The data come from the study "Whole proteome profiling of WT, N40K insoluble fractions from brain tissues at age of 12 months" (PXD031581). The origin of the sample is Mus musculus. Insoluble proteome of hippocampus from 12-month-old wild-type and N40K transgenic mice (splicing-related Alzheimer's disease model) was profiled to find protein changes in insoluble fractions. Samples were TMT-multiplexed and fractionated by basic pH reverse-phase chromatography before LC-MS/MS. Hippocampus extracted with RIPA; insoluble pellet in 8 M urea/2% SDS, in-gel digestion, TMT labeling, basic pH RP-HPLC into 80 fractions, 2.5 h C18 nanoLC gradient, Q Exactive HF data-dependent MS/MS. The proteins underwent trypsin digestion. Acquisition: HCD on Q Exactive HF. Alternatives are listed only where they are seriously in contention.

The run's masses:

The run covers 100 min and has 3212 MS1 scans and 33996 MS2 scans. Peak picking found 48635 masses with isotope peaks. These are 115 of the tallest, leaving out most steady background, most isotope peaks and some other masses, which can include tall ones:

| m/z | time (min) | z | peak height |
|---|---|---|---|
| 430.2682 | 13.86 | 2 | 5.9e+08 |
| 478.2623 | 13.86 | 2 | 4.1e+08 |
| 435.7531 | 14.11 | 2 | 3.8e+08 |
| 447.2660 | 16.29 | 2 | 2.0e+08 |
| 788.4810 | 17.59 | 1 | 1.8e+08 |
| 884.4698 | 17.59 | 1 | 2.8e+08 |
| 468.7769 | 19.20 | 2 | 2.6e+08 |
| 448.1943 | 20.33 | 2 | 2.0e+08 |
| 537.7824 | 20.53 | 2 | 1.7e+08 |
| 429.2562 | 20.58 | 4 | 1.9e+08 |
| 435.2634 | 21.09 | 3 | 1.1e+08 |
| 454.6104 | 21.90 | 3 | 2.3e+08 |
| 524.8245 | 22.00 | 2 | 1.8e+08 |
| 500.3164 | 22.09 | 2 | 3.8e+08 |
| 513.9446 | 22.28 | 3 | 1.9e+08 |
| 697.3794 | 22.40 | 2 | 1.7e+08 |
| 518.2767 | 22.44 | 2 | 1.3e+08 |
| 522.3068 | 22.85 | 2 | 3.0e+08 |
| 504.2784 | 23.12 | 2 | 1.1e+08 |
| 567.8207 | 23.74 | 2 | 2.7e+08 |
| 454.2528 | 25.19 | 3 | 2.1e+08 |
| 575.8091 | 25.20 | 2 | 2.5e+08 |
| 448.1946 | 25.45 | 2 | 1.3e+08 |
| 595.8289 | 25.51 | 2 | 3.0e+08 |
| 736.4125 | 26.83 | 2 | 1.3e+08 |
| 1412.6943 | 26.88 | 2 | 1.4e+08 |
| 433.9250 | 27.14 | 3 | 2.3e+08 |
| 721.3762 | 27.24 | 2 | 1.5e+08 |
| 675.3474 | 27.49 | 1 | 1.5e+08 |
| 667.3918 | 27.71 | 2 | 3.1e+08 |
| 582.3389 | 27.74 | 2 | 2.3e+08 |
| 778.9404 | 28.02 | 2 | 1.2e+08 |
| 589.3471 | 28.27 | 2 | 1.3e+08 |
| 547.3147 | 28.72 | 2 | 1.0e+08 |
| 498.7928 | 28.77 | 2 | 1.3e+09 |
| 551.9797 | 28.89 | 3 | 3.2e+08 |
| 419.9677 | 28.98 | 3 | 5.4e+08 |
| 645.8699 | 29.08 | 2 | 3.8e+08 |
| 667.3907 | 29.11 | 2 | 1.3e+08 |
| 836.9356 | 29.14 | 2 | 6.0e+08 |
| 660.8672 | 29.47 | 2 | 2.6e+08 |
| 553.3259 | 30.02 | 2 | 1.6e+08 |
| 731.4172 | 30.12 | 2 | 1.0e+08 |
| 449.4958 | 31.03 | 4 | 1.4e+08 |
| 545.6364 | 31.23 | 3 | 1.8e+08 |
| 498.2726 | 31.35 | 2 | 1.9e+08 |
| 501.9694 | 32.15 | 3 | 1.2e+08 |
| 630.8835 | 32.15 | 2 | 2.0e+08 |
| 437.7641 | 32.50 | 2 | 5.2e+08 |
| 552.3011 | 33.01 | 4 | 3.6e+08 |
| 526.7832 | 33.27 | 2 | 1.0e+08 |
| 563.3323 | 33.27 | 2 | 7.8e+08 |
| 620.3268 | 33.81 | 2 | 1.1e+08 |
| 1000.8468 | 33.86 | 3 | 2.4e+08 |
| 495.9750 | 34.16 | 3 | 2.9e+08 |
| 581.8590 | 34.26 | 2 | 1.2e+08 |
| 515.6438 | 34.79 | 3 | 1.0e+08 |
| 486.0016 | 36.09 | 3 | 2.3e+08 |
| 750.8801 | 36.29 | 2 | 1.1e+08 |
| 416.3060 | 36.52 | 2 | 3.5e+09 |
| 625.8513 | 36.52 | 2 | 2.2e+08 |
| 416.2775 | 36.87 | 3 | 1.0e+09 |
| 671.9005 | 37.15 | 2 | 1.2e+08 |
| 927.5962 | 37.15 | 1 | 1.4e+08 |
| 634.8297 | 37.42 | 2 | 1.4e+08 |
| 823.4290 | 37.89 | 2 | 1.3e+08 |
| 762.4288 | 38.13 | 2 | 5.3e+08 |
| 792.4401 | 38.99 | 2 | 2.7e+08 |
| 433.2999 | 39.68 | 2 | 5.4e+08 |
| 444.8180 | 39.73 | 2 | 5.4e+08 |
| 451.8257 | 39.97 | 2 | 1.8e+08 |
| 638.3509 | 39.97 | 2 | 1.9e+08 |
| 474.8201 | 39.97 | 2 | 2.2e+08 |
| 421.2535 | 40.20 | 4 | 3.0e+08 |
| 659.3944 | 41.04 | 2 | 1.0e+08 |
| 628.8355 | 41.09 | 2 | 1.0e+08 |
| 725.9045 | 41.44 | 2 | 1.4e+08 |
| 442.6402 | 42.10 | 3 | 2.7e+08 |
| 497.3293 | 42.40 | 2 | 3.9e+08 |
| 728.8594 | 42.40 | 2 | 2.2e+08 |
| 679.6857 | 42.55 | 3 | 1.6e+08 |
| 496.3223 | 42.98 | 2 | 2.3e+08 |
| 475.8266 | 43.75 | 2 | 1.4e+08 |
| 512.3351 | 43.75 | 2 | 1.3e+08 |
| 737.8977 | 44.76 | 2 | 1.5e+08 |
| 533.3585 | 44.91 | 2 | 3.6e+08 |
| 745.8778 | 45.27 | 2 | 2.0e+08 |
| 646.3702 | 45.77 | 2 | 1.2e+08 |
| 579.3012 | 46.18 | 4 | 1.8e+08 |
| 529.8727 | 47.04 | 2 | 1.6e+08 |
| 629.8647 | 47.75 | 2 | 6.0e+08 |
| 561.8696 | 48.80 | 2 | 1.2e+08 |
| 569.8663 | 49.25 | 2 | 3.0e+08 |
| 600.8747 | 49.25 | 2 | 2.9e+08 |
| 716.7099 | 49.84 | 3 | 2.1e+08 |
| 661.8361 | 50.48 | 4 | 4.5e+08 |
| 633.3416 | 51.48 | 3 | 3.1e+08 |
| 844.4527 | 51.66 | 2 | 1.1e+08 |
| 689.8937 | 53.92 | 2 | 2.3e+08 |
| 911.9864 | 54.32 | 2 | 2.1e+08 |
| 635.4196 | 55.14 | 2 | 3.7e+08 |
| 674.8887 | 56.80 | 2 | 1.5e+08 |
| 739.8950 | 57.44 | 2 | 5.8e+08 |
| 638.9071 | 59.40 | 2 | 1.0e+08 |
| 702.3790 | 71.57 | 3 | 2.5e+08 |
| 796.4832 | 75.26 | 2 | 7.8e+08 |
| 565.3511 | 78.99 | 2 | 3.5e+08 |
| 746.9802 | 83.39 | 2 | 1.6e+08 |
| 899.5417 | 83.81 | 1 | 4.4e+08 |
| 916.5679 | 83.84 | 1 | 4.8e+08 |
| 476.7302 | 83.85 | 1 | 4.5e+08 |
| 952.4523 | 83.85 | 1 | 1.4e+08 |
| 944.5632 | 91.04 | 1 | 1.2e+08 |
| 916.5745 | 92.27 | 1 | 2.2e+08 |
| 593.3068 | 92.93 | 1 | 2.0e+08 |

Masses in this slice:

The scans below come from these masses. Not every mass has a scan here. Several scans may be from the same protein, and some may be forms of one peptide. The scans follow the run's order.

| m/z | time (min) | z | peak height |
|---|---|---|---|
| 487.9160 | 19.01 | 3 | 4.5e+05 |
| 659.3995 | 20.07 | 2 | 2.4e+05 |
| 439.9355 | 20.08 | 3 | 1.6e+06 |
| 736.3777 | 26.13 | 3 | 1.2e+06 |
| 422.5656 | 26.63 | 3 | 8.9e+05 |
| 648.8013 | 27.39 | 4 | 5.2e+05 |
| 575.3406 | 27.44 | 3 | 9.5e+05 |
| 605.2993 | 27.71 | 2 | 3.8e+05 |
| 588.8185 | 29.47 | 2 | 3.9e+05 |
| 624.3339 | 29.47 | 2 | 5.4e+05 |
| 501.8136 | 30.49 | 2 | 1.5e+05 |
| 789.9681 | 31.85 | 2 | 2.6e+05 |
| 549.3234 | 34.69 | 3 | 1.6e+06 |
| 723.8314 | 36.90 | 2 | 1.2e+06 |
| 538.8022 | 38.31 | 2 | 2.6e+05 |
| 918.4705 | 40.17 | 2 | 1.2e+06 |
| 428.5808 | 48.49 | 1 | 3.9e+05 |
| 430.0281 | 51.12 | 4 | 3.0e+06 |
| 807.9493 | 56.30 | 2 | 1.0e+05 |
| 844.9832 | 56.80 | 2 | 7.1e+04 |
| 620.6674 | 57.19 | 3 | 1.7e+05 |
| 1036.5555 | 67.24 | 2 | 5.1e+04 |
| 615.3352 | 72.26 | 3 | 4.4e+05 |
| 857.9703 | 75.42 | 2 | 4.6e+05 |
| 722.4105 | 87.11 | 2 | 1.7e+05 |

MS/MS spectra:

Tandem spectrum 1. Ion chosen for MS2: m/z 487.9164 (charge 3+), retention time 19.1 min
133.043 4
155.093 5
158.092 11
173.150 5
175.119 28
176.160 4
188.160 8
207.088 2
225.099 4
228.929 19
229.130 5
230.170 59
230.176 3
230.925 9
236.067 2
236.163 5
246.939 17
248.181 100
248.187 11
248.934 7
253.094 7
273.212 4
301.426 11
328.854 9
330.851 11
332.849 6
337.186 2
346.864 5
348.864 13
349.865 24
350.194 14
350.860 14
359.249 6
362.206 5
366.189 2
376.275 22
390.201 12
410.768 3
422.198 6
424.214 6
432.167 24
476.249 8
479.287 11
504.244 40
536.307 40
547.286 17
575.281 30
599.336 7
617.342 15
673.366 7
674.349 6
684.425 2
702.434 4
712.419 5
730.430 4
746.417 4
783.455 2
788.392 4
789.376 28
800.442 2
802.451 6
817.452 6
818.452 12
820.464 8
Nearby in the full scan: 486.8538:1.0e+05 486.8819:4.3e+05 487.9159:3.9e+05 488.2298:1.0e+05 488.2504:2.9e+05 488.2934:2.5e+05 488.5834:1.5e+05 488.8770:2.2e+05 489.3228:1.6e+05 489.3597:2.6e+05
Sequence: [TMT6plex]-C[Carbamidomethyl]NAVDHC[Carbamidomethyl]K[TMT6plex] - secure, 99%
From: Prosaposin (Psap, Q61207)
Explained peaks:
ion	m/z
imm. C(cam)	133.043
cleaved tag	230.170
y(3)²⁺	337.186
y(1)-NH3	359.249
a(1)	362.206
y(1)	376.275
b(1)	390.201
a(2)	476.249
b(2)	504.244
y(2)	536.307
a(3)	547.286
b(3)	575.281
y(3)	673.366
b(4)	674.349
y(4)	788.392
b(5)	789.376

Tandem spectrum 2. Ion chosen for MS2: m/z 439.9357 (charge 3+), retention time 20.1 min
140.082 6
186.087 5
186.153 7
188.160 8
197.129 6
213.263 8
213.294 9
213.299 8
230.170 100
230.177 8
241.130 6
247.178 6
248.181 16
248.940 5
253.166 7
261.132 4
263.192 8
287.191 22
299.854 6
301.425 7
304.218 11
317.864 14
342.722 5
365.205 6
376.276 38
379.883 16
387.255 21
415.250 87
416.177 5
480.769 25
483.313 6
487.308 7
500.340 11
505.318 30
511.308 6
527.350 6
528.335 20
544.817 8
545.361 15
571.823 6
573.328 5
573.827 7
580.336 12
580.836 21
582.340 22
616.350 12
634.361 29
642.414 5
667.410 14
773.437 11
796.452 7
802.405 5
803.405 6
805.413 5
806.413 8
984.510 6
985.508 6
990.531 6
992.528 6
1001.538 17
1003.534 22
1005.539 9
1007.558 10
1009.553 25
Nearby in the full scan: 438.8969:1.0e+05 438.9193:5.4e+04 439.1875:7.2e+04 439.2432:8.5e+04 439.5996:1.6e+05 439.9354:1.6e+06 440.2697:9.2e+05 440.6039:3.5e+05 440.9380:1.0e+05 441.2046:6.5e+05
Sequence: [TMT6plex]-GQIREEK[TMT6plex] - secure, 99%
From: GRIP1-associated protein 1 (Gripap1, Q8VD04)
Explained peaks:
ion	m/z
cleaved tag	230.170
y(2)²⁺	253.166
b(1)	287.191
b(4)²⁺	342.722
y(1)	376.276
a(2)	387.255
b(2)	415.250
y(2)-H2O	487.308
a(3)	500.340
y(2)	505.318
b(3)-NH3	511.308
b(3)	528.335
y(3)-H2O	616.350
y(3)	634.361
b(4)-NH3	667.410
y(4)-NH3	773.437
b(5)-NH3	796.452

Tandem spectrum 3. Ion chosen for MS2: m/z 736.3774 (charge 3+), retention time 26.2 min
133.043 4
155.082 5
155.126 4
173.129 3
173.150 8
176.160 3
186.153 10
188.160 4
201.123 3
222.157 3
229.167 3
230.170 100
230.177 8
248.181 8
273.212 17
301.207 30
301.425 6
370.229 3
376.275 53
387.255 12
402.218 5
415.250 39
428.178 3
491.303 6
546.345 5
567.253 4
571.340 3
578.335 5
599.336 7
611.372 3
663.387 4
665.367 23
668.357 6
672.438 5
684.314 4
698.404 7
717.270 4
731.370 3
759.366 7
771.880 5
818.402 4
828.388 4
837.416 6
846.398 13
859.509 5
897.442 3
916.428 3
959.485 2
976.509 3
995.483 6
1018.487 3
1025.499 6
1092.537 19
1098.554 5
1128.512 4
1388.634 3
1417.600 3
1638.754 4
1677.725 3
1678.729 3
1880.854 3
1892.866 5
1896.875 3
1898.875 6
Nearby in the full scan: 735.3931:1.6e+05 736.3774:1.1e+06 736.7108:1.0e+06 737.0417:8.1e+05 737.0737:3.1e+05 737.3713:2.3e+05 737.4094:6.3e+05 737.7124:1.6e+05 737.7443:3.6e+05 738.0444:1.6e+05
Sequence: [TMT6plex]-ANPSC[Carbamidomethyl]SIRPGTGDSSDK[TMT6plex] - secure, 99%
From: Zinc finger protein 385B (Znf385b, Q8BXJ8)
Explained peaks:
ion	m/z
imm. C(cam)	133.043
int. PG	155.082
int. SI-CO	173.129
int. SI	201.123
cleaved tag	230.170
a(1)	273.212
b(1)	301.207
y(1)	376.275
a(2)	387.255
b(2)	415.250
int. PGTGD	428.178
y(2)	491.303
a(4)	571.340
y(3)	578.335
b(4)	599.336
y(4)	665.367
a(5)	731.370
b(5)	759.366
b(13)²⁺	771.880
a(6)	818.402
b(6)-H2O	828.388
y(6)	837.416
b(6)	846.398
b(16)²⁺	916.428
b(7)	959.485
y(8)	995.483
y(9)	1092.537
b(8)-NH3	1098.554

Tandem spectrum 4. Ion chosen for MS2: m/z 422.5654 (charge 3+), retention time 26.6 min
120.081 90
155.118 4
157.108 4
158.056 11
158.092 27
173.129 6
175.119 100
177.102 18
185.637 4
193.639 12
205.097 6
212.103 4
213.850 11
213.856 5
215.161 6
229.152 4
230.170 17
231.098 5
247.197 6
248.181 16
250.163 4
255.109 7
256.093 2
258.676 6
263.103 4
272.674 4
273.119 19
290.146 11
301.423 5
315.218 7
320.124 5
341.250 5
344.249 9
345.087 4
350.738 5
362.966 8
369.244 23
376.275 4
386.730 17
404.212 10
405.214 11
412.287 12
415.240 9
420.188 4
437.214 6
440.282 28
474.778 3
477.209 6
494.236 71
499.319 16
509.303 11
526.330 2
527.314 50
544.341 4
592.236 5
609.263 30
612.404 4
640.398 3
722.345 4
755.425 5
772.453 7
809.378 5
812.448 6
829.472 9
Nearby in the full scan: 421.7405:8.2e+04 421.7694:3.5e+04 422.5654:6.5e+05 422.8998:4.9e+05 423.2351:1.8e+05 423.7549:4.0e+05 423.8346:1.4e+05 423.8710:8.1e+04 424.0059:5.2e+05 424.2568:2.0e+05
Sequence: [TMT6plex]-RASIDGFDR - secure, 99%
From: Metabotropic glutamate receptor 8 (Grm8, P47743)
Explained peaks:
ion	m/z
imm. F	120.081
y(1)-H2O	157.108
y(1)-NH3	158.092
y(1)	175.119
int. GF-CO	177.102
b(1)²⁺	193.639
int. GF	205.097
cleaved tag	230.170
int. FD	263.103
b(3)²⁺	272.674
y(2)-NH3	273.119
y(2)	290.146
int. DGF	320.124
b(5)²⁺	386.730
b(6)²⁺	415.240
y(3)-NH3	420.188
y(3)	437.214
b(2)-NH3	440.282
y(4)-NH3	477.209
y(4)	494.236
b(3)-H2O	526.330
b(3)-NH3	527.314
b(3)	544.341
y(5)-NH3	592.236
y(5)	609.263
b(4)-NH3	640.398
y(6)	722.345
b(5)-NH3	755.425
b(5)	772.453
y(7)	809.378
b(6)-NH3	812.448
b(6)	829.472

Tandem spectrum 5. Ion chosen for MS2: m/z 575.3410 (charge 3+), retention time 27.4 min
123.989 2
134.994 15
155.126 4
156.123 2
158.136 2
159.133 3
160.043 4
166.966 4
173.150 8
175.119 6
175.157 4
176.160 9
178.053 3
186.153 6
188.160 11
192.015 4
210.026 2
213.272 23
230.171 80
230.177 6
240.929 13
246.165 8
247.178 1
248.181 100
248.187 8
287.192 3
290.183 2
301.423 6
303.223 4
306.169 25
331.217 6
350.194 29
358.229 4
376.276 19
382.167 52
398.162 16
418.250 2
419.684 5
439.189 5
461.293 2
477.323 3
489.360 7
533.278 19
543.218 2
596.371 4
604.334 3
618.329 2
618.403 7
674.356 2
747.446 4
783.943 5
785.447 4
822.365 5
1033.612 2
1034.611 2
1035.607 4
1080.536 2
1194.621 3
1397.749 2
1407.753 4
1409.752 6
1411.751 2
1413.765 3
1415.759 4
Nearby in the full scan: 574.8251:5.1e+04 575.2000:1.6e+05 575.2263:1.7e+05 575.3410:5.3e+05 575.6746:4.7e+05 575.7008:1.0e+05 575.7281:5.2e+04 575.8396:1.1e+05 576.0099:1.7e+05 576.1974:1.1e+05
Sequence: [TMT6plex]-TSDSK[TMT6plex]EEIK[TMT6plex] - probable, 90%
From: Reticulon-4 (Rtn4, Q99P72)
Explained peaks:
ion	m/z
cleaved tag	230.171
a(1)	303.223
b(1)	331.217
y(1)	376.276
b(2)	418.250
y(2)	489.360
b(3)	533.278
y(6)²⁺	596.371
b(7)²⁺	618.329
y(3)	618.403
y(4)	747.446

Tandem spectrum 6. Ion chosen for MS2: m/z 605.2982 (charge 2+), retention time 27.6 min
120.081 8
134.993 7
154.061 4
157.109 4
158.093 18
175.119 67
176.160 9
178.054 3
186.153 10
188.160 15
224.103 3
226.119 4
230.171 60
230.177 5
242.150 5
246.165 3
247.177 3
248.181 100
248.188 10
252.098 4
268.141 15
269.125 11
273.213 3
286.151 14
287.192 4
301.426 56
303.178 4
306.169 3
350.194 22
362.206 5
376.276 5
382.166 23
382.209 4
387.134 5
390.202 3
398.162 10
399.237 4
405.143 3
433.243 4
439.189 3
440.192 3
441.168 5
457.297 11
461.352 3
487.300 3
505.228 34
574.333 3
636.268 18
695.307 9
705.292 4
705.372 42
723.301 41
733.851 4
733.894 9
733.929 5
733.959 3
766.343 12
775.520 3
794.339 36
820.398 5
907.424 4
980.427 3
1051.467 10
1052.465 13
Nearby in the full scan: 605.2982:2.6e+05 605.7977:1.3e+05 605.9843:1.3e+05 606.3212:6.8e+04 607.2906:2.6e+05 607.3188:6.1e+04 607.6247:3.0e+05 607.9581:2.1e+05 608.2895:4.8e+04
Sequence: [TMT6plex]-C[Carbamidomethyl]DMSALQR - secure, 99%
From: SWI/SNF-related matrix-associated actin-dependent regulator of chromatin subfamily A member 4 (Smarca4, Q3TKT4)
Explained peaks:
ion	m/z
y(1)-H2O	157.109
y(1)-NH3	158.093
y(1)	175.119
cleaved tag	230.171
y(2)-NH3	286.151
y(2)	303.178
a(1)	362.206
b(1)	390.202
y(3)-NH3	399.237
int. DMSA	405.143
y(4)	487.300
b(2)	505.228
y(5)	574.333
b(3)	636.268
a(4)	695.307
b(4)-H2O	705.292
y(6)	705.372
b(4)	723.301
a(5)	766.343
b(5)	794.339
y(7)	820.398
b(6)	907.424

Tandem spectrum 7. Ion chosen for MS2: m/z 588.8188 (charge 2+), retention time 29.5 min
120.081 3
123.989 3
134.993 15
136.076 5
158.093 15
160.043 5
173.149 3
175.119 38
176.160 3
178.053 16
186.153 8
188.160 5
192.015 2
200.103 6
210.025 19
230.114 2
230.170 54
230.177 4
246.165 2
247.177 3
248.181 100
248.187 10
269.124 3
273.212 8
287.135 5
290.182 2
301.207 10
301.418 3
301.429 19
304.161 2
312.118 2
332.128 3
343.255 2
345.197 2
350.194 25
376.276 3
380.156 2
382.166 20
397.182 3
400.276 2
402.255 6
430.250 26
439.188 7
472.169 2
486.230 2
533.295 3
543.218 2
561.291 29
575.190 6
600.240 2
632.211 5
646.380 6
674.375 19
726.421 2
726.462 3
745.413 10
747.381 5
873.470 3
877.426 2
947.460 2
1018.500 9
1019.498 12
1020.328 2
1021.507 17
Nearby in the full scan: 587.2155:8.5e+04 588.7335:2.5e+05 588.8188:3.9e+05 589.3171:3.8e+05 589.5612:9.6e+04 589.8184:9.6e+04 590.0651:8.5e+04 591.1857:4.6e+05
Sequence: [TMT6plex]-AEMLAQER - secure, 99%
From: Cilia- and flagella-associated protein 45 (Cfap45, Q9D9U9)
Explained peaks:
ion	m/z
y(1)-NH3	158.093
y(1)	175.119
cleaved tag	230.170
a(1)	273.212
y(2)-NH3	287.135
b(1)	301.207
y(2)	304.161
a(2)	402.255
b(2)	430.250
y(4)-NH3	486.230
a(3)	533.295
b(3)	561.291
a(4)	646.380
b(4)	674.375
b(5)	745.413
y(6)	747.381
b(6)	873.470

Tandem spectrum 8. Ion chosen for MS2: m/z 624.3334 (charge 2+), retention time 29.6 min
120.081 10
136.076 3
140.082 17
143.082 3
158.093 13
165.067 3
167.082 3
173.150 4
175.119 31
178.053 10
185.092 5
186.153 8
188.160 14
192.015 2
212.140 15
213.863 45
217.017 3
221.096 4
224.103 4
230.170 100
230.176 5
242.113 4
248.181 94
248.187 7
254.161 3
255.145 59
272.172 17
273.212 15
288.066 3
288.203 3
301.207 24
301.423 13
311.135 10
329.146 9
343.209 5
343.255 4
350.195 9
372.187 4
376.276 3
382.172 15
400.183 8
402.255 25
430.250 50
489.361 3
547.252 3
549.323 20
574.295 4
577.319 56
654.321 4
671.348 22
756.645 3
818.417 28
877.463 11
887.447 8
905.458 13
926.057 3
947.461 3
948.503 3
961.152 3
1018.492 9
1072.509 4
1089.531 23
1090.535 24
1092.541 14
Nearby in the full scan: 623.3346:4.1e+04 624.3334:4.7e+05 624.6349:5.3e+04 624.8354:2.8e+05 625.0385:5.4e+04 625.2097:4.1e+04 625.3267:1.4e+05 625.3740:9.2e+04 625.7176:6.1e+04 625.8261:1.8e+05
Sequence: [TMT6plex]-AEFPSGSAPR - secure, 99%
From: Protocadherin gamma-C3 (Pcdhgc3, Q91XX1)
Explained peaks:
ion	m/z
imm. F	120.081
y(1)-NH3	158.093
int. PS-H2O	167.082
y(1)	175.119
int. PS	185.092
int. PSG-H2O	224.103
cleaved tag	230.170
int. PSG	242.113
y(2)-H2O	254.161
y(2)-NH3	255.145
y(2)	272.172
a(1)	273.212
b(1)	301.207
int. PSGS	329.146
y(3)	343.209
int. PSGSA	400.183
a(2)	402.255
b(2)	430.250
a(3)	549.323
y(6)	574.295
b(3)	577.319
y(7)-NH3	654.321
y(7)	671.348
b(6)	818.417
a(7)	877.463
b(7)-H2O	887.447
b(7)	905.458
y(9)	947.461

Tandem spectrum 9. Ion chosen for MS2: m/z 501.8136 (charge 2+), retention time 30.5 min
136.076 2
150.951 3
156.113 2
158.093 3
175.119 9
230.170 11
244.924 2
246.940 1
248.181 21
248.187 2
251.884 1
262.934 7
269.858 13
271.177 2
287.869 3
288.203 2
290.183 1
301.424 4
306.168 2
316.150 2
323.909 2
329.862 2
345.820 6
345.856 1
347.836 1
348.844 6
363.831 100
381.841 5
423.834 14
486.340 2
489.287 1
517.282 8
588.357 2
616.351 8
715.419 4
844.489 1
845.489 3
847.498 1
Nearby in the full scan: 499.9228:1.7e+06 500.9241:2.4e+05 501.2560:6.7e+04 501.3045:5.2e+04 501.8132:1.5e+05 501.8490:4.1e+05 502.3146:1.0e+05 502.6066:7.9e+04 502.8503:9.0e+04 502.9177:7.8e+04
Sequence: [TMT6plex]-ASEVVLR - favoured, 70%
From: Alpha-1D adrenergic receptor (Adra1d, P97714), if the peptide is right
Explained peaks:
ion	m/z
y(1)-NH3	158.093
y(1)	175.119
cleaved tag	230.170
y(2)-NH3	271.177
y(2)	288.203
y(4)	486.340
a(3)	489.287
b(3)	517.282
a(4)	588.357
b(4)	616.351
b(5)	715.419

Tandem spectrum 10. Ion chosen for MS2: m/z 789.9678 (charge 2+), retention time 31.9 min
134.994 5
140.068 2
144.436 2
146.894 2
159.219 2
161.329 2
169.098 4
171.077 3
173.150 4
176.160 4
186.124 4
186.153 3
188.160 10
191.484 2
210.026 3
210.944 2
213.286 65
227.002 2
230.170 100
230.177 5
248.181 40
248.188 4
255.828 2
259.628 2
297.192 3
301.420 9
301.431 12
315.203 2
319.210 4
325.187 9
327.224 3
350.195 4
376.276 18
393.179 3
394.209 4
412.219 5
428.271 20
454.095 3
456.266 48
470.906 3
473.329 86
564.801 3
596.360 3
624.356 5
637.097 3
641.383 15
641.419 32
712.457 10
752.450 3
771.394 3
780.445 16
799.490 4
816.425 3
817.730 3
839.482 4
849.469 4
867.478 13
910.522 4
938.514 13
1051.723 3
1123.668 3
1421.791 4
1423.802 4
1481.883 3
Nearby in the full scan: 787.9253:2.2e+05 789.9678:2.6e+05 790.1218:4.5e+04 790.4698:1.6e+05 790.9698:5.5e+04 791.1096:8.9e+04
Sequence: [Acetyl]-PDPAK[TMT6plex]SAPAPK[TMT6plex] - secure, 99%
From: Histone H2B type 2-B (H2bc18, Q64525)
Explained peaks:
ion	m/z
b(1)	140.068
cleaved tag	230.170
y(1)	376.276
y(2)	473.329
int. DPAK[TMT6plex]	641.383
y(4)	641.419
y(5)	712.457
a(5)	752.450
b(5)	780.445
y(6)	799.490
a(6)	839.482
b(6)-H2O	849.469
b(6)	867.478
a(7)	910.522
b(7)	938.514

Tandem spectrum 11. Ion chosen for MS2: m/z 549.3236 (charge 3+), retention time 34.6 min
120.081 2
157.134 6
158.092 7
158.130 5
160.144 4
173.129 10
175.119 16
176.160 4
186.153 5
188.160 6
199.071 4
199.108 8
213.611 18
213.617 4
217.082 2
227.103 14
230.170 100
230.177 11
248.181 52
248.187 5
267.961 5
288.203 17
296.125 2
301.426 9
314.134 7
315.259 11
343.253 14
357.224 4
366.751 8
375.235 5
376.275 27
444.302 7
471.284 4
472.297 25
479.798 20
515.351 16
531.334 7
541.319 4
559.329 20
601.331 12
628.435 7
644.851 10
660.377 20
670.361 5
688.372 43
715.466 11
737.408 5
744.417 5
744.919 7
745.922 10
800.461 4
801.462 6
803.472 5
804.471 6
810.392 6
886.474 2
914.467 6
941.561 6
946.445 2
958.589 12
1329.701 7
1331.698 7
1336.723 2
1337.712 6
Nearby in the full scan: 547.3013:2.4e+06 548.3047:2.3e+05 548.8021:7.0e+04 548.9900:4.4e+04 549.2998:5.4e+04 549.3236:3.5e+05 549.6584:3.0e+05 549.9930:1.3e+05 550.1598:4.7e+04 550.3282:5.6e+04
Sequence: [TMT6plex]-LQ[Deamidated]SEPESIRK[TMT6plex] - secure, 99%
From: Clathrin light chain A (Clta, O08585)
Explained peaks:
ion	m/z
cleaved tag	230.170
int. SEP-H2O	296.125
int. SEP	314.134
a(1)	315.259
b(1)	343.253
int. SIR	357.224
y(4)²⁺	366.751
y(1)	376.275
a(2)	444.302
y(6)-NH3²⁺	471.284
b(2)	472.297
y(6)²⁺	479.798
y(2)-NH3	515.351
a(3)	531.334
b(3)-H2O	541.319
b(3)	559.329
y(3)-NH3	628.435
a(4)	660.377
b(4)-H2O	670.361
b(4)	688.372
y(4)-NH3	715.466
a(6)	886.474
b(6)	914.467
y(6)-NH3	941.561
y(6)	958.589

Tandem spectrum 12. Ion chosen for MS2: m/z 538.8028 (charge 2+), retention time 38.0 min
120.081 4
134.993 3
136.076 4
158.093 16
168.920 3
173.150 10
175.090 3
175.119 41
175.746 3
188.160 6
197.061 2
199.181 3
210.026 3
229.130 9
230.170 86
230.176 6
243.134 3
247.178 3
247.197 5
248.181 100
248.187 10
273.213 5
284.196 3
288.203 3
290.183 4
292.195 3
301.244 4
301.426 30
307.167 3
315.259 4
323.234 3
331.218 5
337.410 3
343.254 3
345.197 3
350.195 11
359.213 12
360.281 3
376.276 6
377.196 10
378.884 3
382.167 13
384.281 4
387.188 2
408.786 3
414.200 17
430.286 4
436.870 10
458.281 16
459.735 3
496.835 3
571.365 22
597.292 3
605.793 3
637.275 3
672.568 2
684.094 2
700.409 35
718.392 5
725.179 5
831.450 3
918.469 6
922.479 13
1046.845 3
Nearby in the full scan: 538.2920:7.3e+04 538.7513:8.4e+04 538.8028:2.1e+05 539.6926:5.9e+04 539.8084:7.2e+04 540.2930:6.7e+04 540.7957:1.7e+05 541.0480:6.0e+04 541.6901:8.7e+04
Sequence: [TMT6plex]-EVLEMAR - favoured, 75%
From: Corticoliberin (Crh, Q8CIT0), if the peptide is right
Explained peaks:
ion	m/z
y(1)-NH3	158.093
y(1)	175.119
y(2)-NH3	229.130
cleaved tag	230.170
a(1)	331.218
b(1)	359.213
y(3)	377.196
a(2)	430.286
b(2)	458.281
b(3)	571.365
b(4)	700.409
y(6)	718.392
b(5)	831.450

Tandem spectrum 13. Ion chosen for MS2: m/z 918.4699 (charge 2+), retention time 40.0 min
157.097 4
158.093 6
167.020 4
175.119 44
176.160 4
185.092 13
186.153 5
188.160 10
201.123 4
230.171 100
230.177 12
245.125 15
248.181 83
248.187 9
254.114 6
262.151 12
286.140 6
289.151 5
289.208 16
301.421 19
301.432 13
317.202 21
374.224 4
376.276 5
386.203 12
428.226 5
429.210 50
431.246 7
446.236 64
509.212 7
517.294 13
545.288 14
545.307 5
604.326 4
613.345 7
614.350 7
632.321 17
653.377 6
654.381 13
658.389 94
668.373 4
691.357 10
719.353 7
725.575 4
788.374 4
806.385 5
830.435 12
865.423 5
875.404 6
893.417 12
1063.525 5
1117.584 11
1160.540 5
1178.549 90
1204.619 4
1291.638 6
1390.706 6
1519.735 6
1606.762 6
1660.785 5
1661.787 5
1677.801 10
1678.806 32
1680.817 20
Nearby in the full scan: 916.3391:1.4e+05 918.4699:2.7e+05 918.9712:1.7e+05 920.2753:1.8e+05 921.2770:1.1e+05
Sequence: [TMT6plex]-SGGNSSSSLGDIVPSSR - secure, 99%
From: Voltage-dependent L-type calcium channel subunit beta-2 (Cacnb2, Q8CC27)
Explained peaks:
ion	m/z
int. PS-CO	157.097
y(1)-NH3	158.093
y(1)	175.119
int. PS	185.092
int. SL	201.123
cleaved tag	230.171
y(2)-NH3	245.125
y(2)	262.151
int. LGD	286.140
a(1)	289.208
b(1)	317.202
b(2)	374.224
y(4)-H2O	428.226
y(4)-NH3	429.210
b(3)	431.246
y(4)	446.236
a(4)	517.294
b(4)	545.288
y(5)	545.307
a(5)	604.326
b(5)	632.321
y(6)	658.389
a(6)	691.357
b(6)	719.353
b(7)-H2O	788.374
b(7)	806.385
y(8)	830.435
a(8)	865.423
b(8)-H2O	875.404
b(8)	893.417
b(10)	1063.525
y(11)	1117.584
b(11)-H2O	1160.540
b(11)	1178.549
y(12)	1204.619
b(12)	1291.638
b(13)	1390.706
y(16)	1519.735

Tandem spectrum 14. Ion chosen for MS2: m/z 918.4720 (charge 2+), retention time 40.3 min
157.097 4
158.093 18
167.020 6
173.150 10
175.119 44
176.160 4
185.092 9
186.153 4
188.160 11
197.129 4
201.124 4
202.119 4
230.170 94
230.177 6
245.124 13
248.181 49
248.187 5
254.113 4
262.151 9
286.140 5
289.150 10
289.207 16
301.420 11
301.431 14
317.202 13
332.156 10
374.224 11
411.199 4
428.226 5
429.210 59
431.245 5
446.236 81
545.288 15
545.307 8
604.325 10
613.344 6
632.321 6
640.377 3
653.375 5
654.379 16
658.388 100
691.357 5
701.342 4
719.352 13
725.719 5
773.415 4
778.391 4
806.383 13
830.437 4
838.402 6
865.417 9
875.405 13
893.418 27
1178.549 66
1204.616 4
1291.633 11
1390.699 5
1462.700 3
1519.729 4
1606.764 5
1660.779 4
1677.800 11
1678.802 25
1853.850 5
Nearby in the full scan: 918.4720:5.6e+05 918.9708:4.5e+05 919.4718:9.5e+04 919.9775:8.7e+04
Same precursor as scan 13 and at about the same time. The peaks in common include scan 13's y(1), y(2), y(4), y(5), y(6), y(8), y(12) and y(16).
Sequence: [TMT6plex]-SGGNSSSSLGDIVPSSR - secure, 99%
From: Voltage-dependent L-type calcium channel subunit beta-2 (Cacnb2, Q8CC27)
Explained peaks:
ion	m/z
int. PS-CO	157.097
y(1)-NH3	158.093
y(1)	175.119
int. PS	185.092
int. VP	197.129
int. SL	201.124
cleaved tag	230.170
y(2)-NH3	245.124
y(2)	262.151
int. LGD	286.140
a(1)	289.207
b(1)	317.202
y(3)-NH3	332.156
b(2)	374.224
y(4)-H2O	428.226
y(4)-NH3	429.210
b(3)	431.245
y(4)	446.236
b(4)	545.288
y(5)	545.307
a(5)	604.325
b(5)	632.321
y(6)-H2O	640.377
y(6)	658.388
a(6)	691.357
b(6)-H2O	701.342
b(6)	719.352
y(7)	773.415
a(7)	778.391
b(7)	806.383
y(8)	830.437
a(8)	865.417
b(8)-H2O	875.405
b(8)	893.418
b(11)	1178.549
y(12)	1204.616
b(12)	1291.633
b(13)	1390.699
y(16)	1519.729

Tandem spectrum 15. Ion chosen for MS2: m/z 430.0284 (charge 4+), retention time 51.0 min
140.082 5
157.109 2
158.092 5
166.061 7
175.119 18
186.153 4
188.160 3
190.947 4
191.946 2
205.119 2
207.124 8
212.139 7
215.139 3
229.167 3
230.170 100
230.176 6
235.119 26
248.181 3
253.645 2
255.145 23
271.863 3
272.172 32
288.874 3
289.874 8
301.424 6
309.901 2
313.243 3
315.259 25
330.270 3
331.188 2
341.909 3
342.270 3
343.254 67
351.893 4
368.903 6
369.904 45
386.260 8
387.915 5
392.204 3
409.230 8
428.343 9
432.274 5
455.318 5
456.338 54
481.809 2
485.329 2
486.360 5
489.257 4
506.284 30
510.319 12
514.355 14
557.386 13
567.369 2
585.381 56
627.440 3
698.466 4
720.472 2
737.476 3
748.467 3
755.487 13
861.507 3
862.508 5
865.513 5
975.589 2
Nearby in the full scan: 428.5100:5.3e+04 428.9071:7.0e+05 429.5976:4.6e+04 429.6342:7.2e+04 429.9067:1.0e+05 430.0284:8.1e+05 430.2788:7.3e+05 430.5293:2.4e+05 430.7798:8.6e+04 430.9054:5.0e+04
Sequence: [TMT6plex]-LLELGVK[TMT6plex]PHPR - secure, 99%
From: Protein FAM171A2 (Fam171a2, A2A699)
Explained peaks:
ion	m/z
y(1)-H2O	157.109
y(1)-NH3	158.092
y(1)	175.119
y(3)²⁺	205.119
int. PH-CO	207.124
cleaved tag	230.170
int. PH	235.119
y(4)²⁺	253.645
y(2)-NH3	255.145
y(2)	272.172
a(1)	315.259
b(1)	343.254
y(3)-NH3	392.204
y(3)	409.230
a(2)	428.343
y(5)²⁺	432.274
int. K[TMT6plex]P	455.318
b(2)	456.338
y(6)²⁺	481.809
y(4)-NH3	489.257
y(4)	506.284
y(7)²⁺	510.319
int. GVK[TMT6plex]	514.355
a(3)	557.386
b(3)-H2O	567.369
b(3)	585.381
int. LGVK[TMT6plex]	627.440
b(4)	698.466
b(5)-H2O	737.476
b(5)	755.487

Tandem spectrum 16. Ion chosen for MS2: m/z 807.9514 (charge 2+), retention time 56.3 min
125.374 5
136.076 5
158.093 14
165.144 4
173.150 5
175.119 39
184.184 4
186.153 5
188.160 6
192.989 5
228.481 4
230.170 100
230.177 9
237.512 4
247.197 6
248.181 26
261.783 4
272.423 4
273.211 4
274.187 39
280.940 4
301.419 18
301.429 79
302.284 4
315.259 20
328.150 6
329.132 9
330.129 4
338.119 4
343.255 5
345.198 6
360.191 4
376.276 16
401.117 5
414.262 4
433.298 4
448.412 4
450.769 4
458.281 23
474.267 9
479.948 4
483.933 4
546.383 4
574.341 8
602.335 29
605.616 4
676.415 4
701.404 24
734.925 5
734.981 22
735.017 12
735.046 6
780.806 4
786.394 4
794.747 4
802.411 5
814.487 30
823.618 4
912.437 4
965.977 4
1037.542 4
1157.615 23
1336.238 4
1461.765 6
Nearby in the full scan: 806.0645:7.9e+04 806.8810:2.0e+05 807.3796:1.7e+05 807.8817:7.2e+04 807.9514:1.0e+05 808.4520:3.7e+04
Sequence: [TMT6plex]-IDGSVLPTEAEVR - secure, 99%
From: Centrosomal protein of 104 kDa (Cep104, Q80V31)
Explained peaks:
ion	m/z
y(1)-NH3	158.093
y(1)	175.119
cleaved tag	230.170
y(2)	274.187
a(1)	315.259
int. PTE	328.150
int. EAE	330.129
b(1)	343.255
b(2)	458.281
y(4)	474.267
a(4)	574.341
b(4)	602.335
b(5)	701.404
b(6)	814.487
y(11)	1157.615

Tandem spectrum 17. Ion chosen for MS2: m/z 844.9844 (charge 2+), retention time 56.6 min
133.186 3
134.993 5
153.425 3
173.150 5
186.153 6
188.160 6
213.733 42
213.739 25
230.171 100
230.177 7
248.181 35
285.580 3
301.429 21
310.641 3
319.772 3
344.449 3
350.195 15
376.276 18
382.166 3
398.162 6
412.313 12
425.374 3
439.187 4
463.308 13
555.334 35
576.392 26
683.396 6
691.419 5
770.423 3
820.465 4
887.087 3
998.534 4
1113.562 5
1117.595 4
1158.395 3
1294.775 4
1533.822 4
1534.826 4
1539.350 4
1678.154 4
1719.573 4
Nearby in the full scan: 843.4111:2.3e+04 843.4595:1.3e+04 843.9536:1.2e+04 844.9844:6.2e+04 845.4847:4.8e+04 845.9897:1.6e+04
Sequence: [TMT6plex]-PLDQSVEDLSK[TMT6plex] - probable, 90%
From: Formin-like protein 1 (Fmnl1, Q9JL26)
Explained peaks:
ion	m/z
cleaved tag	230.171
y(1)	376.276
a(2)	412.313
y(2)	463.308
b(3)	555.334
y(3)	576.392
b(4)	683.396
y(4)	691.419
b(5)	770.423
y(5)	820.465
b(7)	998.534
b(8)	1113.562
y(8)-NH3	1117.595

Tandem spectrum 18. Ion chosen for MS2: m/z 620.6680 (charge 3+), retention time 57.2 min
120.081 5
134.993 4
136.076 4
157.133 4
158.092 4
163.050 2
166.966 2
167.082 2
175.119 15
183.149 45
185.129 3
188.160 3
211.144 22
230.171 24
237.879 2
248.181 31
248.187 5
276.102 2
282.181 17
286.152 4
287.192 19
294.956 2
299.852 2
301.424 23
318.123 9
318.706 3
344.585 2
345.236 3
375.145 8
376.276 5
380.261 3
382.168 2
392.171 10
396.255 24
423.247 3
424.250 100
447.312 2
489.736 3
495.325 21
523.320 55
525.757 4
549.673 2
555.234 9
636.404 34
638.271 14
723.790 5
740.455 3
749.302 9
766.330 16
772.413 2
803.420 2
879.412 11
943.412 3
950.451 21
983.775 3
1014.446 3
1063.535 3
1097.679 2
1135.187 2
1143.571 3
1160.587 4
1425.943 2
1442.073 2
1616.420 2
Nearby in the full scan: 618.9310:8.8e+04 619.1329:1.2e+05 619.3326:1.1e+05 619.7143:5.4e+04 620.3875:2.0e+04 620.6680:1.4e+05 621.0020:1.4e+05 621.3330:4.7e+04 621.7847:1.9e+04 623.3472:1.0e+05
Sequence: [TMT6plex]-GHVLPLALQM[Oxidation]YGC[Carbamidomethyl]R - secure, 99%
From: Isoform 2 of Pumilio homolog 2 (Pum2, Q80U58-2) (or a close relative)
Explained peaks:
ion	m/z
imm. Y	136.076
int. LA-CO	157.133
y(1)-NH3	158.092
y(1)	175.119
int. LP-CO	183.149
int. LA	185.129
int. LP	211.144
cleaved tag	230.171
int. QM[Oxidation]	276.102
int. PLA	282.181
b(1)	287.192
y(2)-NH3	318.123
b(4)²⁺	318.706
y(3)-NH3	375.145
y(3)	392.171
a(2)	396.255
b(2)	424.250
a(3)	495.325
b(3)	523.320
y(4)	555.234
b(4)	636.404
y(5)-CH4SO	638.271
y(6)-CH4SO	766.330
y(7)-CH4SO	879.412
y(7)	943.412
y(8)-CH4SO	950.451
y(8)	1014.446
y(9)-CH4SO	1063.535
y(10)-CH4SO	1160.587

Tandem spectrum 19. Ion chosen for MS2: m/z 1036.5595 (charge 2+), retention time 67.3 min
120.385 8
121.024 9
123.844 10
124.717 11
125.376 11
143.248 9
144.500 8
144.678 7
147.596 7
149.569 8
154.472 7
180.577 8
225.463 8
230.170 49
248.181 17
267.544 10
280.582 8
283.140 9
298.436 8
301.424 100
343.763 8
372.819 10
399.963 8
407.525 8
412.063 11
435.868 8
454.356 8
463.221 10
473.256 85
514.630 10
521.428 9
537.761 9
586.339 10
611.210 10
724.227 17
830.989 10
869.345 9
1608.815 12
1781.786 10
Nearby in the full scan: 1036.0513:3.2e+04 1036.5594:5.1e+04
Sequence: unidentified

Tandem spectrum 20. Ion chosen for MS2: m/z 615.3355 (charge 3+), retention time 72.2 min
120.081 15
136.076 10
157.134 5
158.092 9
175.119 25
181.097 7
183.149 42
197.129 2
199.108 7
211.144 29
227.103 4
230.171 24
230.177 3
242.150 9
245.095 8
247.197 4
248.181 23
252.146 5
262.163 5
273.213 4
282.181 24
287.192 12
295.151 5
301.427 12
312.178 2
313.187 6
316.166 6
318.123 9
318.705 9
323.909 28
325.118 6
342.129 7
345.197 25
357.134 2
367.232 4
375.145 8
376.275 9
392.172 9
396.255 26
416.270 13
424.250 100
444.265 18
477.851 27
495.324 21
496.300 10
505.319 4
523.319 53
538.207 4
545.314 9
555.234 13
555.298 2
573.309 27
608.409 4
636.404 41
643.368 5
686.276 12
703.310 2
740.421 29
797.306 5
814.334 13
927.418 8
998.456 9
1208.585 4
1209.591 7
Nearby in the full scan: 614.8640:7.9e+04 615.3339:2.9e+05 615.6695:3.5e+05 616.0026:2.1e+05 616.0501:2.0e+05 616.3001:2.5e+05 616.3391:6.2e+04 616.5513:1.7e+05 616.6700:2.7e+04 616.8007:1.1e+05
Compared with scan 18, the neutral mass is about 16.00 Da lighter. Shared peaks include scan 18's b(1), b(2), b(3), b(4), b(4)²⁺, y(1), y(3) and y(4). Shifted by that mass: scan 18's y(7) to 927.418, y(8) to 998.456.
Sequence: [TMT6plex]-GHVLPLALQMYGC[Carbamidomethyl]R - secure, 99%
From: Isoform 2 of Pumilio homolog 2 (Pum2, Q80U58-2) (or a close relative)
Explained peaks:
ion	m/z
imm. Y	136.076
y(1)-NH3	158.092
y(1)	175.119
int. LP-CO	183.149
int. LP	211.144
cleaved tag	230.171
int. LQ	242.150
b(3)²⁺	262.163
int. PLA	282.181
b(1)	287.192
int. ALQ	313.187
y(2)-NH3	318.123
b(4)²⁺	318.705
b(5)²⁺	367.232
y(3)-NH3	375.145
y(3)	392.172
a(2)	396.255
b(2)	424.250
a(3)	495.324
b(3)	523.319
y(4)-NH3	538.207
y(4)	555.234
a(4)	608.409
b(4)	636.404
y(5)	686.276
y(6)-NH3	797.306
y(6)	814.334
y(7)	927.418
y(8)	998.456
y(10)	1208.585

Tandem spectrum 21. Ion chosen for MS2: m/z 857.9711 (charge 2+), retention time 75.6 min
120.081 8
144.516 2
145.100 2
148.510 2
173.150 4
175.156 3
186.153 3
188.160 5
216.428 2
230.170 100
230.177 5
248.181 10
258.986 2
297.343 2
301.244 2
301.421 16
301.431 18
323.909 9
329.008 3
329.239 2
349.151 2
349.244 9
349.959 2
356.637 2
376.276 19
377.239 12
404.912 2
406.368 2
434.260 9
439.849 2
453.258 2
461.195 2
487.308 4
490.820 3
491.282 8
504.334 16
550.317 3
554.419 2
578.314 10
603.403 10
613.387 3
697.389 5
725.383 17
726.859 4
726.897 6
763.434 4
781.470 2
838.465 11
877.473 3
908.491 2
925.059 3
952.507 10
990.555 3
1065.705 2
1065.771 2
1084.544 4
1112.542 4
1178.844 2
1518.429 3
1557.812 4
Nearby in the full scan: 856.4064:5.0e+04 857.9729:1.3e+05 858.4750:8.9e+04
Sequence: [TMT6plex]-FGGSFLNC[Carbamidomethyl]VQK[TMT6plex] - secure, 99%
From: Queuosine 5'-phosphate N-glycosylase/hydrolase (QNG1, G3X8U3)
Explained peaks:
ion	m/z
imm. F	120.081
cleaved tag	230.170
int. GGSF	349.151
a(1)	349.244
y(1)	376.276
b(1)	377.239
b(2)	434.260
y(2)-NH3	487.308
b(3)	491.282
y(2)	504.334
a(4)	550.317
b(4)	578.314
y(3)	603.403
a(5)	697.389
b(5)	725.383
y(4)	763.434
b(6)	838.465
y(5)	877.473
b(7)	952.507
y(6)	990.555
a(8)	1084.544
b(8)	1112.542

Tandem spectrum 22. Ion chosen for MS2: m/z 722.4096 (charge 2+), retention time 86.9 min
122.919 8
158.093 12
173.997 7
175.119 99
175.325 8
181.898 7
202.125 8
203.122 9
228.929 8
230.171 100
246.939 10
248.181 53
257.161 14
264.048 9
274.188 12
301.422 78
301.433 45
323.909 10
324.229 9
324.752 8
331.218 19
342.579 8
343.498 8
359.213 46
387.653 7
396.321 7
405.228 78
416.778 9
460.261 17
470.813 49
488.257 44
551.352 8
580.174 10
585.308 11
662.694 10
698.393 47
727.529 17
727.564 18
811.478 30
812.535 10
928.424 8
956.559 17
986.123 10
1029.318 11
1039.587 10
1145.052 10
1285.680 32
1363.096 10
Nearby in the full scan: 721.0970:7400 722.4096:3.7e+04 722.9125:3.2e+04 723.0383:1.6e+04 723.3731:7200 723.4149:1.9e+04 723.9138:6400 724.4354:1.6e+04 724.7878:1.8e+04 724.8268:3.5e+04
Sequence: [TMT6plex]-EEPLLLDMVR - secure, 99%
From: Hormonally up-regulated neu tumor-associated kinase (Hunk, O88866)
Explained peaks:
ion	m/z
y(1)-NH3	158.093
y(1)	175.119
cleaved tag	230.171
y(2)-NH3	257.161
y(2)	274.188
int. PLL	324.229
a(1)	331.218
b(1)	359.213
y(3)	405.228
a(2)	460.261
b(2)	488.257
b(3)	585.308
b(4)	698.393
b(5)	811.478
y(8)	956.559
b(7)	1039.587

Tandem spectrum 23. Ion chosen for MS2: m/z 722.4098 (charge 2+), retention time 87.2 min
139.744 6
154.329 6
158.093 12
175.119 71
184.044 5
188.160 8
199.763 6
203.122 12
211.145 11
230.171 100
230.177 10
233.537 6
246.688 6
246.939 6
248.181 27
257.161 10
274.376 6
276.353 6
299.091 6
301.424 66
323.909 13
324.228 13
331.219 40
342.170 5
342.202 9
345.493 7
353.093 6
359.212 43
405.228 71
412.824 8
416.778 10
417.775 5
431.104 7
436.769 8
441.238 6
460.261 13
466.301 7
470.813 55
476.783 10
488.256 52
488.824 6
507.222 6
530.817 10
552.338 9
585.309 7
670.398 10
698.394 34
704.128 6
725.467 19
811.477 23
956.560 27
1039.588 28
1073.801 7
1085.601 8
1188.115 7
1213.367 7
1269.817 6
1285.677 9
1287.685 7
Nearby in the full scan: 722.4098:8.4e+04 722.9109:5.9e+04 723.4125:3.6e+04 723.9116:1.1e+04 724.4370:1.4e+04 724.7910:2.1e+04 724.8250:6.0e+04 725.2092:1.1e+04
Same precursor as scan 22 and at about the same time. Recurring here: that scan's b(2), b(3), b(4), b(5), b(7), y(1), y(3) and y(8).
Sequence: [TMT6plex]-EEPLLLDMVR - secure, 99%
From: Hormonally up-regulated neu tumor-associated kinase (Hunk, O88866)
Explained peaks:
ion	m/z
y(1)-NH3	158.093
y(1)	175.119
int. PL	211.145
cleaved tag	230.171
y(2)-NH3	257.161
int. PLL	324.228
a(1)	331.219
int. LLD	342.202
b(1)	359.212
y(3)	405.228
a(2)	460.261
b(2)	488.256
int. PLLLD	552.338
b(3)	585.309
a(4)	670.398
b(4)	698.394
b(5)	811.477
y(8)	956.560
b(7)	1039.588
y(9)	1085.601

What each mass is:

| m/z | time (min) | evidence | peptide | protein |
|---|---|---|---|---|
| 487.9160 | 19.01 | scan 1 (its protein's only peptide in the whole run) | [TMT6plex]-C[Carbamidomethyl]NAVDHC[Carbamidomethyl]K[TMT6plex] | Psap (rests on one peptide) |
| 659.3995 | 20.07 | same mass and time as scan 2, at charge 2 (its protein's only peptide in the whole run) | [TMT6plex]-GQIREEK[TMT6plex] | Gripap1 (rests on one peptide) |
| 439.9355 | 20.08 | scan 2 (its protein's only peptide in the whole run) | [TMT6plex]-GQIREEK[TMT6plex] | Gripap1 (rests on one peptide) |
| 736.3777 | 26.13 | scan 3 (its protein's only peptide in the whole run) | [TMT6plex]-ANPSC[Carbamidomethyl]SIRPGTGDSSDK[TMT6plex] | Znf385b (rests on one peptide) |
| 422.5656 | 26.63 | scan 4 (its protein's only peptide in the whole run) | [TMT6plex]-RASIDGFDR | Grm8 (rests on one peptide) |
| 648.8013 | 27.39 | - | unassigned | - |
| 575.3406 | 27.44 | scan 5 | [TMT6plex]-TSDSK[TMT6plex]EEIK[TMT6plex] | Rtn4 |
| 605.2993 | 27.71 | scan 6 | [TMT6plex]-C[Carbamidomethyl]DMSALQR | Smarca4 |
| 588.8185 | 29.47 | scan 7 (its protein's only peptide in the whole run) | [TMT6plex]-AEMLAQER | Cfap45 (rests on one peptide) |
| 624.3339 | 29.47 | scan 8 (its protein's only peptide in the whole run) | [TMT6plex]-AEFPSGSAPR | Pcdhgc3 (rests on one peptide) |
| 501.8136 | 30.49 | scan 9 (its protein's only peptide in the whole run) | [TMT6plex]-ASEVVLR (uncertain) | Adra1d, if the peptide is right (rests on one peptide) |
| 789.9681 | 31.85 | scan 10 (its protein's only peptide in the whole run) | [Acetyl]-PDPAK[TMT6plex]SAPAPK[TMT6plex] | H2bc18 (rests on one peptide) |
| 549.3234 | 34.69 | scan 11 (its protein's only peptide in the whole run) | [TMT6plex]-LQ[Deamidated]SEPESIRK[TMT6plex] | Clta (rests on one peptide) |
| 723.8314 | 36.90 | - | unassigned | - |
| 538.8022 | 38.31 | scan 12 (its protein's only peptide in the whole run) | [TMT6plex]-EVLEMAR (uncertain) | Crh, if the peptide is right (rests on one peptide) |
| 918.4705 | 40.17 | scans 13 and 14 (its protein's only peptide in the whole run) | [TMT6plex]-SGGNSSSSLGDIVPSSR | Cacnb2 (rests on one peptide) |
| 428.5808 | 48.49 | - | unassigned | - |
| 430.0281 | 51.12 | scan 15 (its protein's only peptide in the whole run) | [TMT6plex]-LLELGVK[TMT6plex]PHPR | Fam171a2 (rests on one peptide) |
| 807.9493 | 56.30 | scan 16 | [TMT6plex]-IDGSVLPTEAEVR | Cep104 |
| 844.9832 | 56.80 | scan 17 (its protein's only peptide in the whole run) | [TMT6plex]-PLDQSVEDLSK[TMT6plex] | Fmnl1 (rests on one peptide) |
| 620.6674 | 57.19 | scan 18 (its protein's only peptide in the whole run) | [TMT6plex]-GHVLPLALQM[Oxidation]YGC[Carbamidomethyl]R | Pum2 (or a close relative) (rests on one peptide) |
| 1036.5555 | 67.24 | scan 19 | unassigned | - |
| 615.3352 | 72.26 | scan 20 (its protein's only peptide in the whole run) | [TMT6plex]-GHVLPLALQMYGC[Carbamidomethyl]R | Pum2 (or a close relative) (rests on one peptide) |
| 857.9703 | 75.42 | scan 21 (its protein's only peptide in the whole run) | [TMT6plex]-FGGSFLNC[Carbamidomethyl]VQK[TMT6plex] | QNG1 (rests on one peptide) |
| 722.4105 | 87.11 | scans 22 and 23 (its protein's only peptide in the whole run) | [TMT6plex]-EEPLLLDMVR | Hunk (rests on one peptide) |